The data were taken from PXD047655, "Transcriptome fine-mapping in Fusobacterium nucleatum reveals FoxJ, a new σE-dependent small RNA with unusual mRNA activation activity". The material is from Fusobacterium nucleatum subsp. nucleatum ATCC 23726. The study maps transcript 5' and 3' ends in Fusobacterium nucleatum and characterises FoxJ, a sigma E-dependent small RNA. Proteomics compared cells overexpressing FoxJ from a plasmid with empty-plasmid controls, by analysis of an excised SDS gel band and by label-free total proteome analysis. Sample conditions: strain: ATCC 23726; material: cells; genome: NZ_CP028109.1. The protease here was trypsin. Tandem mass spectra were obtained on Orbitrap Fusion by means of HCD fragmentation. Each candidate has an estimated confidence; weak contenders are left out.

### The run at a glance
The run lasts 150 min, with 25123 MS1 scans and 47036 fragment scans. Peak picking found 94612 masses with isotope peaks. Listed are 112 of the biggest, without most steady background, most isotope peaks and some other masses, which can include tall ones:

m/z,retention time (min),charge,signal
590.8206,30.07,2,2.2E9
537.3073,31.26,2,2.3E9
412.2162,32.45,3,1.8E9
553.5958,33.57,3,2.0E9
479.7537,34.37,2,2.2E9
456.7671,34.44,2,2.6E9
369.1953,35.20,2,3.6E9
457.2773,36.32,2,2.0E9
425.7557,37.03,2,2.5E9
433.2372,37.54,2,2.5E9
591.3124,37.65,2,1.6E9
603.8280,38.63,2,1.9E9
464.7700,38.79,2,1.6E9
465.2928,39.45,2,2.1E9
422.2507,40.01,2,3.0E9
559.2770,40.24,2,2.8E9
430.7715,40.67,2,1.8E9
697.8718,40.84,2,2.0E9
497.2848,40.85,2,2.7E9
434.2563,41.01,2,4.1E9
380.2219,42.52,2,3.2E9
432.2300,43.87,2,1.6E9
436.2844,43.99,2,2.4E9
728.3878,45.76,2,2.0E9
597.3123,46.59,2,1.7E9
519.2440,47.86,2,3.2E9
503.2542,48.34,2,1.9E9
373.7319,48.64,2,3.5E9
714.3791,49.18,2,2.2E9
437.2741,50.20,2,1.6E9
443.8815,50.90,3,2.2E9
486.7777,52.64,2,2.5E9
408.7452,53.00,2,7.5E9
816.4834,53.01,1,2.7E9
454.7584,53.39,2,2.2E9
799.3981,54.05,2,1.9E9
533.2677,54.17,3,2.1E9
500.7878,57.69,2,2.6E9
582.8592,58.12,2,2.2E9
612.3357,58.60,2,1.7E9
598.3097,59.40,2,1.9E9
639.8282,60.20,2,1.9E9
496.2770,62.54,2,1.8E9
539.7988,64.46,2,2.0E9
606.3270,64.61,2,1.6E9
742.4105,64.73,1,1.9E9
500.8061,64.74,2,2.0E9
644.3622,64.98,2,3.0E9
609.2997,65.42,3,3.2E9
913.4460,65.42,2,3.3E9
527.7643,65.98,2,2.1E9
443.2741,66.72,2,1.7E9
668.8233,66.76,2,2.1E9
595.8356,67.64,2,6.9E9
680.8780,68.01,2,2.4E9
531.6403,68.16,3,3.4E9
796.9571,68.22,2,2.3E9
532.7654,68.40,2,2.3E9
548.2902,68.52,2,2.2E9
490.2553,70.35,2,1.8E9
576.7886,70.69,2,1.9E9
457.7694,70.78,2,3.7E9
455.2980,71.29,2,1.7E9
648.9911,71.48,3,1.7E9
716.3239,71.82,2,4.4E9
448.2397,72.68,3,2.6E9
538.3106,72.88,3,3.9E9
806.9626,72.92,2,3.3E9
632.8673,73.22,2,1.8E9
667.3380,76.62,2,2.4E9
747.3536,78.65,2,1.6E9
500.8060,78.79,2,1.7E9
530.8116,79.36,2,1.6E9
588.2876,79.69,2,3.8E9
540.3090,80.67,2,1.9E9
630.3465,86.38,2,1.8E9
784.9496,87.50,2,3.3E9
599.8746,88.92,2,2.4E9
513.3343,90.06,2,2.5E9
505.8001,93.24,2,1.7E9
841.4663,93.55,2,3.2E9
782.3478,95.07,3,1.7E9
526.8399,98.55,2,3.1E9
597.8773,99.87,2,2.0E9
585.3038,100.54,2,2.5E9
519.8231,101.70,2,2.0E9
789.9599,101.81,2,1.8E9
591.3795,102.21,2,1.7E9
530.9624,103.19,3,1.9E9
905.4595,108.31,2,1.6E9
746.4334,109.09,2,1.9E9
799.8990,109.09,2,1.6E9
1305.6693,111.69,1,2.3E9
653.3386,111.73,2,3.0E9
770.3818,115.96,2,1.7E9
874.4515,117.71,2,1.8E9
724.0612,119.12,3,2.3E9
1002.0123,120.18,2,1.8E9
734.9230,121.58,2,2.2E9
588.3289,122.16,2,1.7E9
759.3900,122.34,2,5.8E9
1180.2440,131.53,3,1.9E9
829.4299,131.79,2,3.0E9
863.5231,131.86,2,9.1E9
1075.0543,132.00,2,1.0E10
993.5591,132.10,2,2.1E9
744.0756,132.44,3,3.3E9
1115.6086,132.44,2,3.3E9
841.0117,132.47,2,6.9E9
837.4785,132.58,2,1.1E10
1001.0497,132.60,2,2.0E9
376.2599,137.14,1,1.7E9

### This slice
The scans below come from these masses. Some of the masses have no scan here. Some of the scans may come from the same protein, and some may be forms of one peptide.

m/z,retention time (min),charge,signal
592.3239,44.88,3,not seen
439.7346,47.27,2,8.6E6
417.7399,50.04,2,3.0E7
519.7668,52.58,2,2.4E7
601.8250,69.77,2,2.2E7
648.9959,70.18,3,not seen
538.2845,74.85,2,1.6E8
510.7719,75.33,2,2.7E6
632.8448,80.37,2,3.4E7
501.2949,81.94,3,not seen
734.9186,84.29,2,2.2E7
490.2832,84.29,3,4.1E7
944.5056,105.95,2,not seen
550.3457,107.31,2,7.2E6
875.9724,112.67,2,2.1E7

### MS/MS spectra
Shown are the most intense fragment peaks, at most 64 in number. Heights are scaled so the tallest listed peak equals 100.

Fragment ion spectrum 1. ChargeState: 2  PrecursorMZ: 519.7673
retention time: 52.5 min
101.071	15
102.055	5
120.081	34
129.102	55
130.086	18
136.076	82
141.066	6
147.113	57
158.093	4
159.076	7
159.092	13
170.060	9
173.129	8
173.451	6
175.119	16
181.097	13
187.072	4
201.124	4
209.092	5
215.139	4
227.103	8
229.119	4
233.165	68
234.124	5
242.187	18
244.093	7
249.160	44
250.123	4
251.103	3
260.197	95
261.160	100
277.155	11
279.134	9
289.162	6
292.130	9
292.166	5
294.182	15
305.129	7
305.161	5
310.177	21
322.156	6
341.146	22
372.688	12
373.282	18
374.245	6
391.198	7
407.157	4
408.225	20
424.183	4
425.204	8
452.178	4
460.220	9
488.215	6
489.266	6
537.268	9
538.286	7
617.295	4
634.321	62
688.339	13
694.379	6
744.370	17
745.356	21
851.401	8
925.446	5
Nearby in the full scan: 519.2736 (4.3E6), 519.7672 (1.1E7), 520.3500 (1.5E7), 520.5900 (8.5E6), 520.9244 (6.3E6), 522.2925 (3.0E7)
Assignments: 101.071 (imm. Q), 102.055 (imm. E), 120.081 (imm. F), 129.102 (y1-H2O), 130.086 (y1-NH3), 136.076 (imm. Y), 147.113 (y1), 249.160 (a2), 277.155 (b2), 294.182 (y2), 341.146 (PEN internal), 372.688 (y6-H2O 2+), 391.198 (y3-NH3), 408.225 (y3), 488.215 (PENF internal), 537.268 (y4), 617.295 (y5-NH3), 634.321 (y5), 744.370 (y6-H2O), 745.356 (b6), 925.446 (y7)
Plausible peptides: {"IYQPENFK": 0.99}
From: Methionyl-tRNA formyltransferase (fmt, Q8RDM3)

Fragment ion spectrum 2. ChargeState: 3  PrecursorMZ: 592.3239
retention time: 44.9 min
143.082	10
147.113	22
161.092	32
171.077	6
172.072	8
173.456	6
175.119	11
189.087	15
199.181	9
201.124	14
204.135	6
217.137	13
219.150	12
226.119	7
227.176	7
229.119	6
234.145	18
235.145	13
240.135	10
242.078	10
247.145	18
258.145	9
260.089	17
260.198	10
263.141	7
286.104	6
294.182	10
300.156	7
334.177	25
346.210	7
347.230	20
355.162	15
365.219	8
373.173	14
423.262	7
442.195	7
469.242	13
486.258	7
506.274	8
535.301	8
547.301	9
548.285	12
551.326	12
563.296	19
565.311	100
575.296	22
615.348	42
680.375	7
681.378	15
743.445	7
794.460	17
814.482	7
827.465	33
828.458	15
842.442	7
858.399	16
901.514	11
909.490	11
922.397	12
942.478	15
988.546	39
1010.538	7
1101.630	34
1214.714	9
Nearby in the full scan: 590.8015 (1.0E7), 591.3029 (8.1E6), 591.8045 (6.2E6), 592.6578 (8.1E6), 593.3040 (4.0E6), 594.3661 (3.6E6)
Assignments: 147.113 (y1), 161.092 (a2), 171.077 (b2-H2O), 189.087 (b2), 240.135 (GSL-H2O internal), 242.078 (SDG-H2O internal), 258.145 (GSL internal), 260.089 (SDG internal), 286.104 (b3-H2O), 373.173 (DGSL internal), 469.242 (KPEN internal), 486.258 (y9-NH3 2+), 615.348 (y5), 743.445 (y6), 814.482 (y7), 828.458 (y16-H2O 2+), 901.514 (y8), 988.546 (y9), 1101.630 (y10), 1214.714 (y11)
Plausible peptides: {"TSDGSLIISSAKPENKK": 0.99}
From: Methionyl-tRNA formyltransferase (fmt, Q8RDM3)

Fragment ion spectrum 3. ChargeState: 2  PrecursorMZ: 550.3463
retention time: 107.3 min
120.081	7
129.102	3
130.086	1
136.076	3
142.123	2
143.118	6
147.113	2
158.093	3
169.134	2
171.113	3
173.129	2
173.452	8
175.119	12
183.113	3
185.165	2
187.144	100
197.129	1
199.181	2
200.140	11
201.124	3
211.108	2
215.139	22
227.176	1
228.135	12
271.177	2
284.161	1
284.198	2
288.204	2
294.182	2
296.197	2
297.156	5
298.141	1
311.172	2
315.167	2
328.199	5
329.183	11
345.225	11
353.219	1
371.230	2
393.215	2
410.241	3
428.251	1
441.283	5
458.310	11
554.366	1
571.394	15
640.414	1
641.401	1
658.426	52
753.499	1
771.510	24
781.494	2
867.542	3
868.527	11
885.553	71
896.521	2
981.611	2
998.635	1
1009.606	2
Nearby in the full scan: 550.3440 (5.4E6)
Assignments: 143.118 (LG-CO internal), 158.093 (y1-NH3), 171.113 (LG internal), 173.129 (LS-CO internal), 175.119 (y1), 183.113 (LS-H2O internal), 187.144 (a2), 197.129 (b2-H2O), 199.181 (LL-CO internal), 200.140 (LN-CO internal), 201.124 (LS internal), 215.139 (b2), 227.176 (LL internal), 228.135 (LN internal), 271.177 (y2-NH3), 284.198 (LLG internal), 288.204 (y2), 297.156 (NLS-H2O internal), 311.172 (b3-H2O), 315.167 (NLS internal), 328.199 (y3-NH3), 329.183 (b3), 345.225 (y3), 371.230 (SLLG internal), 428.251 (LNLS internal), 441.283 (y4-NH3), 458.310 (y4), 554.366 (y5-NH3), 571.394 (y5), 640.414 (y6-H2O), 641.401 (y6-NH3), 658.426 (y6), 753.499 (y7-H2O), 771.510 (y7), 867.542 (y8-H2O), 868.527 (y8-NH3), 885.553 (y8), 981.611 (y9-NH3), 998.635 (y9)
Plausible peptides: {"TLNLSLLGIR": 0.99}
From: Transcription-repair-coupling factor (mfd, D5RE56)

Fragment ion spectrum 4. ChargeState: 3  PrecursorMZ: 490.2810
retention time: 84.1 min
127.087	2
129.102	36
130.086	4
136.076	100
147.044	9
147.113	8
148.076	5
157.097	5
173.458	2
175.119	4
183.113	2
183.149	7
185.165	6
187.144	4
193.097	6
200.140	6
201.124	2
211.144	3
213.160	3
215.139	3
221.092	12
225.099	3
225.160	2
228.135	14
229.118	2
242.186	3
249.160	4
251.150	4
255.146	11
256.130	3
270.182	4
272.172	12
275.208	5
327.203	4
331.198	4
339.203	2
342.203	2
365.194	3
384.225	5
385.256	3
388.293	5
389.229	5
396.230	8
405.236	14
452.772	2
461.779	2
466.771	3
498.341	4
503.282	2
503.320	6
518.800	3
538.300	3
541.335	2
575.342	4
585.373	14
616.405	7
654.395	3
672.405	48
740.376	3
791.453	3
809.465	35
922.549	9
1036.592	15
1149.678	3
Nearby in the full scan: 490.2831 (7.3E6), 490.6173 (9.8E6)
Assignments: 129.102 (GV-CO internal), 136.076 (imm. Y), 157.097 (GV internal), 175.119 (y1), 183.113 (SL-H2O internal), 183.149 (LP-CO internal), 185.165 (VI-CO internal), 193.097 (a2), 200.140 (IN-CO internal), 201.124 (SL internal), 211.144 (LP internal), 213.160 (VI internal), 221.092 (b2), 225.099 (HS internal), 228.135 (IN internal), 251.150 (LH internal), 255.146 (y2-NH3), 270.182 (GVI internal), 272.172 (y2), 327.203 (VIN internal), 365.194 (NLH internal), 384.225 (GVIN internal), 385.256 (y3), 396.230 (y7-H2O 2+), 405.236 (y7 2+), 452.772 (y8-H2O 2+), 461.779 (y8 2+), 498.341 (y4), 518.800 (y9 2+), 575.342 (y10 2+), 585.373 (y5), 654.395 (y6-H2O), 672.405 (y6), 791.453 (y7-H2O), 809.465 (y7), 922.549 (y8), 1036.592 (y9), 1149.678 (y10)
Plausible peptides: {"YGVINLHSSLLPR": 0.99}
From: Methionyl-tRNA formyltransferase (fmt, Q8RDM3)

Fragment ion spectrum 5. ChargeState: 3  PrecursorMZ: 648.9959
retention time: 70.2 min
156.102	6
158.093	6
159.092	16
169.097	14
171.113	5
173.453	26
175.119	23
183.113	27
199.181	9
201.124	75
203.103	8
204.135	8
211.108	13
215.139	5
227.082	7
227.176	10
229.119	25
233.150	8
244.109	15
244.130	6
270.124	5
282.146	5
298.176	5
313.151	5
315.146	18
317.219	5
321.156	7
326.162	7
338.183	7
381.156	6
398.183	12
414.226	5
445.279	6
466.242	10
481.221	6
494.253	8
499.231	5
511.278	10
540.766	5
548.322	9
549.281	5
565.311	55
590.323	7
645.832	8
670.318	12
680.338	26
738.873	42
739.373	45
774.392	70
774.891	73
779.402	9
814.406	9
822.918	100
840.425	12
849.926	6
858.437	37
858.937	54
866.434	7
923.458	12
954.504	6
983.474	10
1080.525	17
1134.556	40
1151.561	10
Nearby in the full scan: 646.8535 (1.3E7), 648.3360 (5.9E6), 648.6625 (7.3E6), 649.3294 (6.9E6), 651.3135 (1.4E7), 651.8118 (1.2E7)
Assignments: no ion series assigned
Plausible peptides: unidentified

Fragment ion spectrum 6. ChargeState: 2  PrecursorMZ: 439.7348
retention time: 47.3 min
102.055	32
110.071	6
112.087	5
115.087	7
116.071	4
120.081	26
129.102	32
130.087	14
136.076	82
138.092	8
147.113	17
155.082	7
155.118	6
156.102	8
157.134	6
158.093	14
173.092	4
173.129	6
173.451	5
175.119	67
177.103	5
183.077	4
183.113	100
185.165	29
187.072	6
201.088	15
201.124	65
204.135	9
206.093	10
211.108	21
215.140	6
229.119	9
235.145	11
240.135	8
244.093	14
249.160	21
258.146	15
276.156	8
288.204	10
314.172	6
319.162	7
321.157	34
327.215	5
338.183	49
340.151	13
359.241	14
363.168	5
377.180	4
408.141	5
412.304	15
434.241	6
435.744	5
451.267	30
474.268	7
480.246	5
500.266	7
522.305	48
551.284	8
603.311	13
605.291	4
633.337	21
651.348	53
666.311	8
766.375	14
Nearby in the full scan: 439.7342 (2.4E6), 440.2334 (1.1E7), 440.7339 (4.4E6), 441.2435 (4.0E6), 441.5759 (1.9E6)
Assignments: 102.055 (imm. E), 120.081 (imm. F), 129.102 (y1-H2O), 130.087 (y1-NH3), 147.113 (y1), 185.165 (a2), 258.146 (y2-H2O), 276.156 (y2), 480.246 (y4), 551.284 (y5), 603.311 (b6), 666.311 (y6)
Plausible peptides: {"LVDAGFEK": 0.90}
From: Transcription-repair-coupling factor (mfd, D5RE56)

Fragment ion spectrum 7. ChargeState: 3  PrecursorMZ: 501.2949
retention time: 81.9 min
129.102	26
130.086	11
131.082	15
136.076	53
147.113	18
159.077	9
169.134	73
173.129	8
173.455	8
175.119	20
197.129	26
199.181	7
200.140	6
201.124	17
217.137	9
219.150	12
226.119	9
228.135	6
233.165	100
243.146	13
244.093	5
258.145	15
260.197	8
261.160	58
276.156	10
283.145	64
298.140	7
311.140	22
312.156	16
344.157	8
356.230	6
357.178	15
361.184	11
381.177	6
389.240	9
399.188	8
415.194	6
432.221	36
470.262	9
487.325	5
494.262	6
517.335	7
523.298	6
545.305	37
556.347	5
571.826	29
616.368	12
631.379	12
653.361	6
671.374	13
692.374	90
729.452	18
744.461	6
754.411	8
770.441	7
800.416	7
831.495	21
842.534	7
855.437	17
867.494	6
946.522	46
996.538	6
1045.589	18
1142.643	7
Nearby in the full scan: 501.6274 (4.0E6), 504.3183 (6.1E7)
Assignments: 129.102 (y1-H2O), 130.086 (y1-NH3), 147.113 (y1), 233.165 (a2), 258.145 (y2-H2O), 261.160 (b2), 276.156 (y2), 312.156 (PVD internal), 356.230 (INK internal), 389.240 (y3), 399.188 (PVDS internal), 517.335 (y4), 523.298 (y9 2+), 556.347 (b5), 571.826 (y10 2+), 631.379 (y5), 653.361 (b6-H2O), 671.374 (b6), 744.461 (y6), 831.495 (y7), 946.522 (y8), 1045.589 (y9), 1142.643 (y10)
Plausible peptides: {"LFVPVDSINKIEK": 0.99}
From: Transcription-repair-coupling factor (mfd, D5RE56)
Likely also present: FYFLAGER [z=2] - 175.119 (y1), 311.140 (b2), 361.184 (y3), 432.221 (y4), 545.305 (y5), 692.374 (y6), 855.437 (y7)

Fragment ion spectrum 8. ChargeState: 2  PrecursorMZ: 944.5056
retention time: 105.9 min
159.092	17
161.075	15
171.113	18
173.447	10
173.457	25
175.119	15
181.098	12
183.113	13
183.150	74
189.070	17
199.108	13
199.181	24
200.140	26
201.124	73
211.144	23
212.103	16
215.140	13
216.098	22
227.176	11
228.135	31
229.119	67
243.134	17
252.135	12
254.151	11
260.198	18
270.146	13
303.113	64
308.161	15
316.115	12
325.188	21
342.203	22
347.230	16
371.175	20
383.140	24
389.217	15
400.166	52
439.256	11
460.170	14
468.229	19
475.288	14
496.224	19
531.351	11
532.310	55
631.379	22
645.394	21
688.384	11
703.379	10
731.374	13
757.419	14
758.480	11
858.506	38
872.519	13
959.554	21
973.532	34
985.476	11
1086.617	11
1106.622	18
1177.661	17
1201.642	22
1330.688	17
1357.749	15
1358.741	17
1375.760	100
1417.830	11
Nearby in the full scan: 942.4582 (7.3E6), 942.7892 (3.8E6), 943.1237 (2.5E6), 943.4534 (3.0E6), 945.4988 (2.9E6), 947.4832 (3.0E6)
Assignments: 161.075 (a2), 189.070 (b2), 252.135 (PTA-H2O internal), 260.198 (y2), 270.146 (PTA internal), 303.113 (b3), 325.188 (NPI internal), 383.140 (b4-NH3), 400.166 (b4), 496.224 (b5-NH3), 531.351 (y5), 645.394 (y6), 688.384 (y13 2+), 758.480 (y7), 872.519 (y8), 959.554 (y9), 1106.622 (y10), 1177.661 (y11), 1357.749 (y13-H2O), 1358.741 (y13-NH3), 1375.760 (y13)
Plausible peptides: {"GMNPIPTAFSNLNGTIIK": 0.99}
From: Methionyl-tRNA formyltransferase (fmt, Q8RDM3)

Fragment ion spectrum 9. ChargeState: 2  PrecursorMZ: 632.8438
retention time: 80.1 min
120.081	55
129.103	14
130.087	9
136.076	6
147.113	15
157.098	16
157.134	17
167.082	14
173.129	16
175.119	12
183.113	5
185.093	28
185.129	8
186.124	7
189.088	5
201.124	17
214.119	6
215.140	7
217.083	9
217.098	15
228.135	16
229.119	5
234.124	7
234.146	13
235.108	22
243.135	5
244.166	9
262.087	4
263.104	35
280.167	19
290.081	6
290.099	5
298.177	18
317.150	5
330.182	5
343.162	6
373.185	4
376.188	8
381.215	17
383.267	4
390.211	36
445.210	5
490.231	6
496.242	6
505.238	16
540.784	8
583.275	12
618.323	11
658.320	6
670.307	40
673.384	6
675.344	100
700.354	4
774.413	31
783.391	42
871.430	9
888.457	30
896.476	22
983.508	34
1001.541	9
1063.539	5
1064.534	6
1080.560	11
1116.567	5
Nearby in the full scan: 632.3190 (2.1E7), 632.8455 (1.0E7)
Assignments: 120.081 (imm. F), 129.103 (y1-H2O), 130.087 (y1-NH3), 147.113 (y1), 157.134 (a2), 185.129 (b2), 234.146 (y2), 280.167 (PSI-H2O internal), 290.099 (SSD internal), 298.177 (PSI internal), 381.215 (y3), 496.242 (y4), 540.784 (y10 2+), 583.275 (y5), 670.307 (y6), 783.391 (y7), 896.476 (y8), 983.508 (y9), 1063.539 (y10-NH3), 1064.534 (y10-NH3 isotope), 1080.560 (y10)
Plausible peptides: {"IAPSILSSDFSK": 0.99}
From: Ribulose-phosphate 3-epimerase (rpe, D5RAU4)
Likely also present: FDLNVGIDNTR [z=2] - 175.119 (y1), 263.104 (b2), 376.188 (b3), 390.211 (y3), 490.231 (b4), 505.238 (y4), 618.323 (y5), 675.344 (y6), 774.413 (y7), 888.457 (y8), 1001.541 (y9), 1116.567 (y10)

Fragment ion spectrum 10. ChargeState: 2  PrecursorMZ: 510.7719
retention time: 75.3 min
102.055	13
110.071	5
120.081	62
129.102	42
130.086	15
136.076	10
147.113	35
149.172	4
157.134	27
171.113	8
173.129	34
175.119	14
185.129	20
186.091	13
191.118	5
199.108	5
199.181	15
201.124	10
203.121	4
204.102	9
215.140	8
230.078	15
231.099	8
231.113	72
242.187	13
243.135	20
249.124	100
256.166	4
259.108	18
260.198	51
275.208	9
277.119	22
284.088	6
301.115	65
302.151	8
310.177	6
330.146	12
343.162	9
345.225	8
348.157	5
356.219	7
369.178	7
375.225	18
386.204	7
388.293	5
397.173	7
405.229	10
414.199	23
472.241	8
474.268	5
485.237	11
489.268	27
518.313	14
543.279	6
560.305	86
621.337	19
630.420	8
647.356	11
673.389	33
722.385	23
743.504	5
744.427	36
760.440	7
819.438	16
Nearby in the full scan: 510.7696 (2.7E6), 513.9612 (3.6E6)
Assignments: 102.055 (a1), 120.081 (imm. F), 129.102 (y1-H2O), 130.086 (y1-NH3), 147.113 (y1), 157.134 (AL-CO internal), 185.129 (AL internal), 230.078 (ND internal), 242.187 (y2-H2O), 249.124 (a2), 256.166 (ALA internal), 259.108 (b2-H2O), 260.198 (y2), 277.119 (b2), 301.115 (AND internal), 330.146 (b3-H2O), 343.162 (NDL internal), 348.157 (b3), 375.225 (y3), 414.199 (LAND internal), 472.241 (y4-NH3), 489.268 (y4), 543.279 (y5-NH3), 560.305 (y5), 673.389 (y6), 744.427 (y7)
Plausible peptides: {"EFALANDLK": 0.99}
From: Methionyl-tRNA formyltransferase (fmt, Q8RDM3) (or a close relative)

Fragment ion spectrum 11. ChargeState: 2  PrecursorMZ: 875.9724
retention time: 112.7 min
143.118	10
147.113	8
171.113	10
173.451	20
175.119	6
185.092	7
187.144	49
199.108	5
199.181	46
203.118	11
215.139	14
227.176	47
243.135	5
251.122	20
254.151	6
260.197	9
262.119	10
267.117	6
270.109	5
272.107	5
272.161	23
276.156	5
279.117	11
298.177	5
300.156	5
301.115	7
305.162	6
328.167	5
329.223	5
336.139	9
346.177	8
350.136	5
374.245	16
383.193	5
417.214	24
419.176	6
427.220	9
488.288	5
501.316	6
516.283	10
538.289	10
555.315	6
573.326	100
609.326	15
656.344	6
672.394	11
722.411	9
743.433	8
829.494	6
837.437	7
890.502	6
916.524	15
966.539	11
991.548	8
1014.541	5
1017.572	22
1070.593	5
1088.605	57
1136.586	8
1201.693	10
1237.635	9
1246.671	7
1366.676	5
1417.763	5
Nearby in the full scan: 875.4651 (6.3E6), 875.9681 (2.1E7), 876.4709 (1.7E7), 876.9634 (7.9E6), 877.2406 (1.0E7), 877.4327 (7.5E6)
Assignments: 143.118 (AV-CO internal), 147.113 (y1), 171.113 (AV internal), 185.092 (PS internal), 199.108 (TP internal), 199.181 (a2), 227.176 (b2), 243.135 (LE internal), 251.122 (FM-CO internal), 276.156 (y2), 279.117 (FM internal), 298.177 (PSL internal), 300.156 (TPT internal), 328.167 (PTF-H2O internal), 336.139 (FMG internal), 346.177 (PTF internal), 374.245 (b3), 417.214 (PTFA internal), 427.220 (PSLE internal), 516.283 (PTFAV internal), 555.315 (y5-H2O), 573.326 (y5), 672.394 (y6), 743.433 (y7), 890.502 (y8), 991.548 (y9), 1070.593 (y10-H2O), 1088.605 (y10), 1246.671 (y12)
Plausible peptides: {"IIFMGTPTFAVPSLEK": 0.90}
From: Methionyl-tRNA formyltransferase (fmt, Q8RDM3)
Likely also present: TIGLETGELDIAYDIK [z=2] - 215.139 (b2), 260.197 (y2), 272.161 (b3), 538.289 (y4), 609.326 (y5), 722.411 (y6), 837.437 (y7), 1136.586 (y10), 1237.635 (y11), 1366.676 (y12)

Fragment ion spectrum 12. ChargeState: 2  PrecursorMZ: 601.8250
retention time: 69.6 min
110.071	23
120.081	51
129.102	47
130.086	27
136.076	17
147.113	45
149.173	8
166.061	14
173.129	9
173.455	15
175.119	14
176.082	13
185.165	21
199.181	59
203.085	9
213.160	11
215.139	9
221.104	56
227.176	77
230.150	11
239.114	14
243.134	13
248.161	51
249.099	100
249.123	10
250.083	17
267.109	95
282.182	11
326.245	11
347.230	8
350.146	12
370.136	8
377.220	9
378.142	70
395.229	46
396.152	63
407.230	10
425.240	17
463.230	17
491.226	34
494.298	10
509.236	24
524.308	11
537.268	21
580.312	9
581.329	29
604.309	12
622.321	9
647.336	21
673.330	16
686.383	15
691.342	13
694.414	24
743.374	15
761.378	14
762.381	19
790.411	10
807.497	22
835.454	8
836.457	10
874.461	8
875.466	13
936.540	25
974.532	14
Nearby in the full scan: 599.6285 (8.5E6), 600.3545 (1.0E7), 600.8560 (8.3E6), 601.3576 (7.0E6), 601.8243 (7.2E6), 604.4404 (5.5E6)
Assignments: 110.071 (imm. H), 120.081 (imm. F), 129.102 (y1-H2O), 130.086 (y1-NH3), 147.113 (y1), 199.181 (II-CO internal), 215.139 (EI-CO internal), 227.176 (II internal), 230.150 (y2-H2O), 239.114 (a2), 243.134 (EI internal), 248.161 (y2), 249.099 (b2-H2O), 249.123 (FT internal), 267.109 (b2), 377.220 (y3-H2O), 378.142 (b3-H2O), 395.229 (y3), 396.152 (b3), 491.226 (b4-H2O), 494.298 (y4), 509.236 (b4), 581.329 (y5), 604.309 (b5-H2O), 622.321 (b5), 691.342 (b6-H2O), 694.414 (y6), 790.411 (b7-H2O), 807.497 (y7), 936.540 (y8)
Plausible peptides: {"EHEIISVFTK": 0.99}
From: Methionyl-tRNA formyltransferase (fmt, Q8RDM3)

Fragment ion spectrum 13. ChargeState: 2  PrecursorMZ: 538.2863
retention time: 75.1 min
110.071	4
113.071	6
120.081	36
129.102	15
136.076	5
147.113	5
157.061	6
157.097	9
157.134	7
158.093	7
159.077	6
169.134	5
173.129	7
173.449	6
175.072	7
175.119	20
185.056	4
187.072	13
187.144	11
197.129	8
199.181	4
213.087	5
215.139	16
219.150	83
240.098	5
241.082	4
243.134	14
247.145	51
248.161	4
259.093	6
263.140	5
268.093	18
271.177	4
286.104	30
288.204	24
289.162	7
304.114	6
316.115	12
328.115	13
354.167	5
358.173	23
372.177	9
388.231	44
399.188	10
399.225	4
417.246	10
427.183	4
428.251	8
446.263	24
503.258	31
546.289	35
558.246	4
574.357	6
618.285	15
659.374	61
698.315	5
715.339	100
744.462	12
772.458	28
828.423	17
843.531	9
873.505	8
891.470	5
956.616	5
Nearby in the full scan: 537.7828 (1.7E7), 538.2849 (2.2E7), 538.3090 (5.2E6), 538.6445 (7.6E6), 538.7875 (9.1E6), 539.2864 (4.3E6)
Assignments: 158.093 (y1-NH3), 175.072 (a2), 175.119 (y1), 185.056 (b2-H2O), 271.177 (y2-NH3), 286.104 (b3-H2O), 288.204 (y2), 304.114 (b3), 354.167 (IEE-H2O internal), 372.177 (IEE internal), 399.188 (b4-H2O), 417.246 (y3), 428.251 (y7-H2O 2+), 546.289 (y4), 659.374 (y5), 772.458 (y6), 873.505 (y7)
Plausible peptides: {"DSTLIEEIR": 0.99}
From: a variant or close relative of Methionyl-tRNA formyltransferase (fmt, Q8RDM3)
Likely also present: FVIPDDVGGR [z=2] - 247.145 (b2), 289.162 (y3), 388.231 (y4), 503.258 (y5), 618.285 (y6), 715.339 (y7), 828.423 (y8)

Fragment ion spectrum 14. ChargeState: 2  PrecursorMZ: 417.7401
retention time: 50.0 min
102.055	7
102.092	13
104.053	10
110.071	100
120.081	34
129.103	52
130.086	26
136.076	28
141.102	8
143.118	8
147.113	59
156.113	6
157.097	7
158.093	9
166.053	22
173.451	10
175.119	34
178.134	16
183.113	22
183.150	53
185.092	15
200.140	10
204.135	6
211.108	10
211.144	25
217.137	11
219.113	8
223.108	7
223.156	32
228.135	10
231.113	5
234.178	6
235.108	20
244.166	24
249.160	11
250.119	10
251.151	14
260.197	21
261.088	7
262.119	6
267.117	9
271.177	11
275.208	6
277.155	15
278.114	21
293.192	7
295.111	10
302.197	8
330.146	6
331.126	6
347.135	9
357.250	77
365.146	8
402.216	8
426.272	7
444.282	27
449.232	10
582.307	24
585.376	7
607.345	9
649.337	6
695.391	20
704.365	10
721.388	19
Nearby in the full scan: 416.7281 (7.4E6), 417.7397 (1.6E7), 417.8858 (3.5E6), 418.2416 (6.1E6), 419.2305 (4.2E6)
Assignments: 129.103 (y1-H2O), 130.086 (y1-NH3), 136.076 (imm. Y), 147.113 (y1), 200.140 (a2), 211.108 (b2-NH3), 228.135 (b2), 260.197 (y2), 347.135 (NYS-H2O internal), 357.250 (y3), 365.146 (NYS internal), 426.272 (y4-H2O), 444.282 (y4), 607.345 (y5), 704.365 (y6-NH3), 721.388 (y6)
Plausible peptides: {"INYSPIK": 0.99}
From: Methionyl-tRNA formyltransferase (fmt, Q8RDM3)

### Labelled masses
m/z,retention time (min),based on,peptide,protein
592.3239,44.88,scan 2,TSDGSLIISSAKPENKK,fmt
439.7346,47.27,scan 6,LVDAGFEK,mfd
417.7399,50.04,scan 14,INYSPIK,fmt
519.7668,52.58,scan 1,IYQPENFK,fmt
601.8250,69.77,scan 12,EHEIISVFTK,fmt
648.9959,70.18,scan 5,unlabelled,-
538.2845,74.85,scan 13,DSTLIEEIR,a variant or close relative of fmt
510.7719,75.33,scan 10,EFALANDLK,fmt (or a close relative)
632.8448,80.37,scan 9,IAPSILSSDFSK,rpe
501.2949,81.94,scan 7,LFVPVDSINKIEK,mfd
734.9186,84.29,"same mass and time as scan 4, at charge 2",YGVINLHSSLLPR,fmt
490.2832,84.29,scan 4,YGVINLHSSLLPR,fmt
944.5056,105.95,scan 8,GMNPIPTAFSNLNGTIIK,fmt
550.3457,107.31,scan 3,TLNLSLLGIR,mfd
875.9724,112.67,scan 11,IIFMGTPTFAVPSLEK,fmt

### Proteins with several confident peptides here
- Scans 1, 2, 4, 8, 10, 11, 12, 13 and 14: 9 peptides of Methionyl-tRNA formyltransferase (fmt, Q8RDM3) or of its close relatives.
- Scans 3, 6 and 7: 3 peptides of Transcription-repair-coupling factor (mfd, D5RE56). These scans cover residues 111-118, 373-385 and 616-625 of its 981 residues.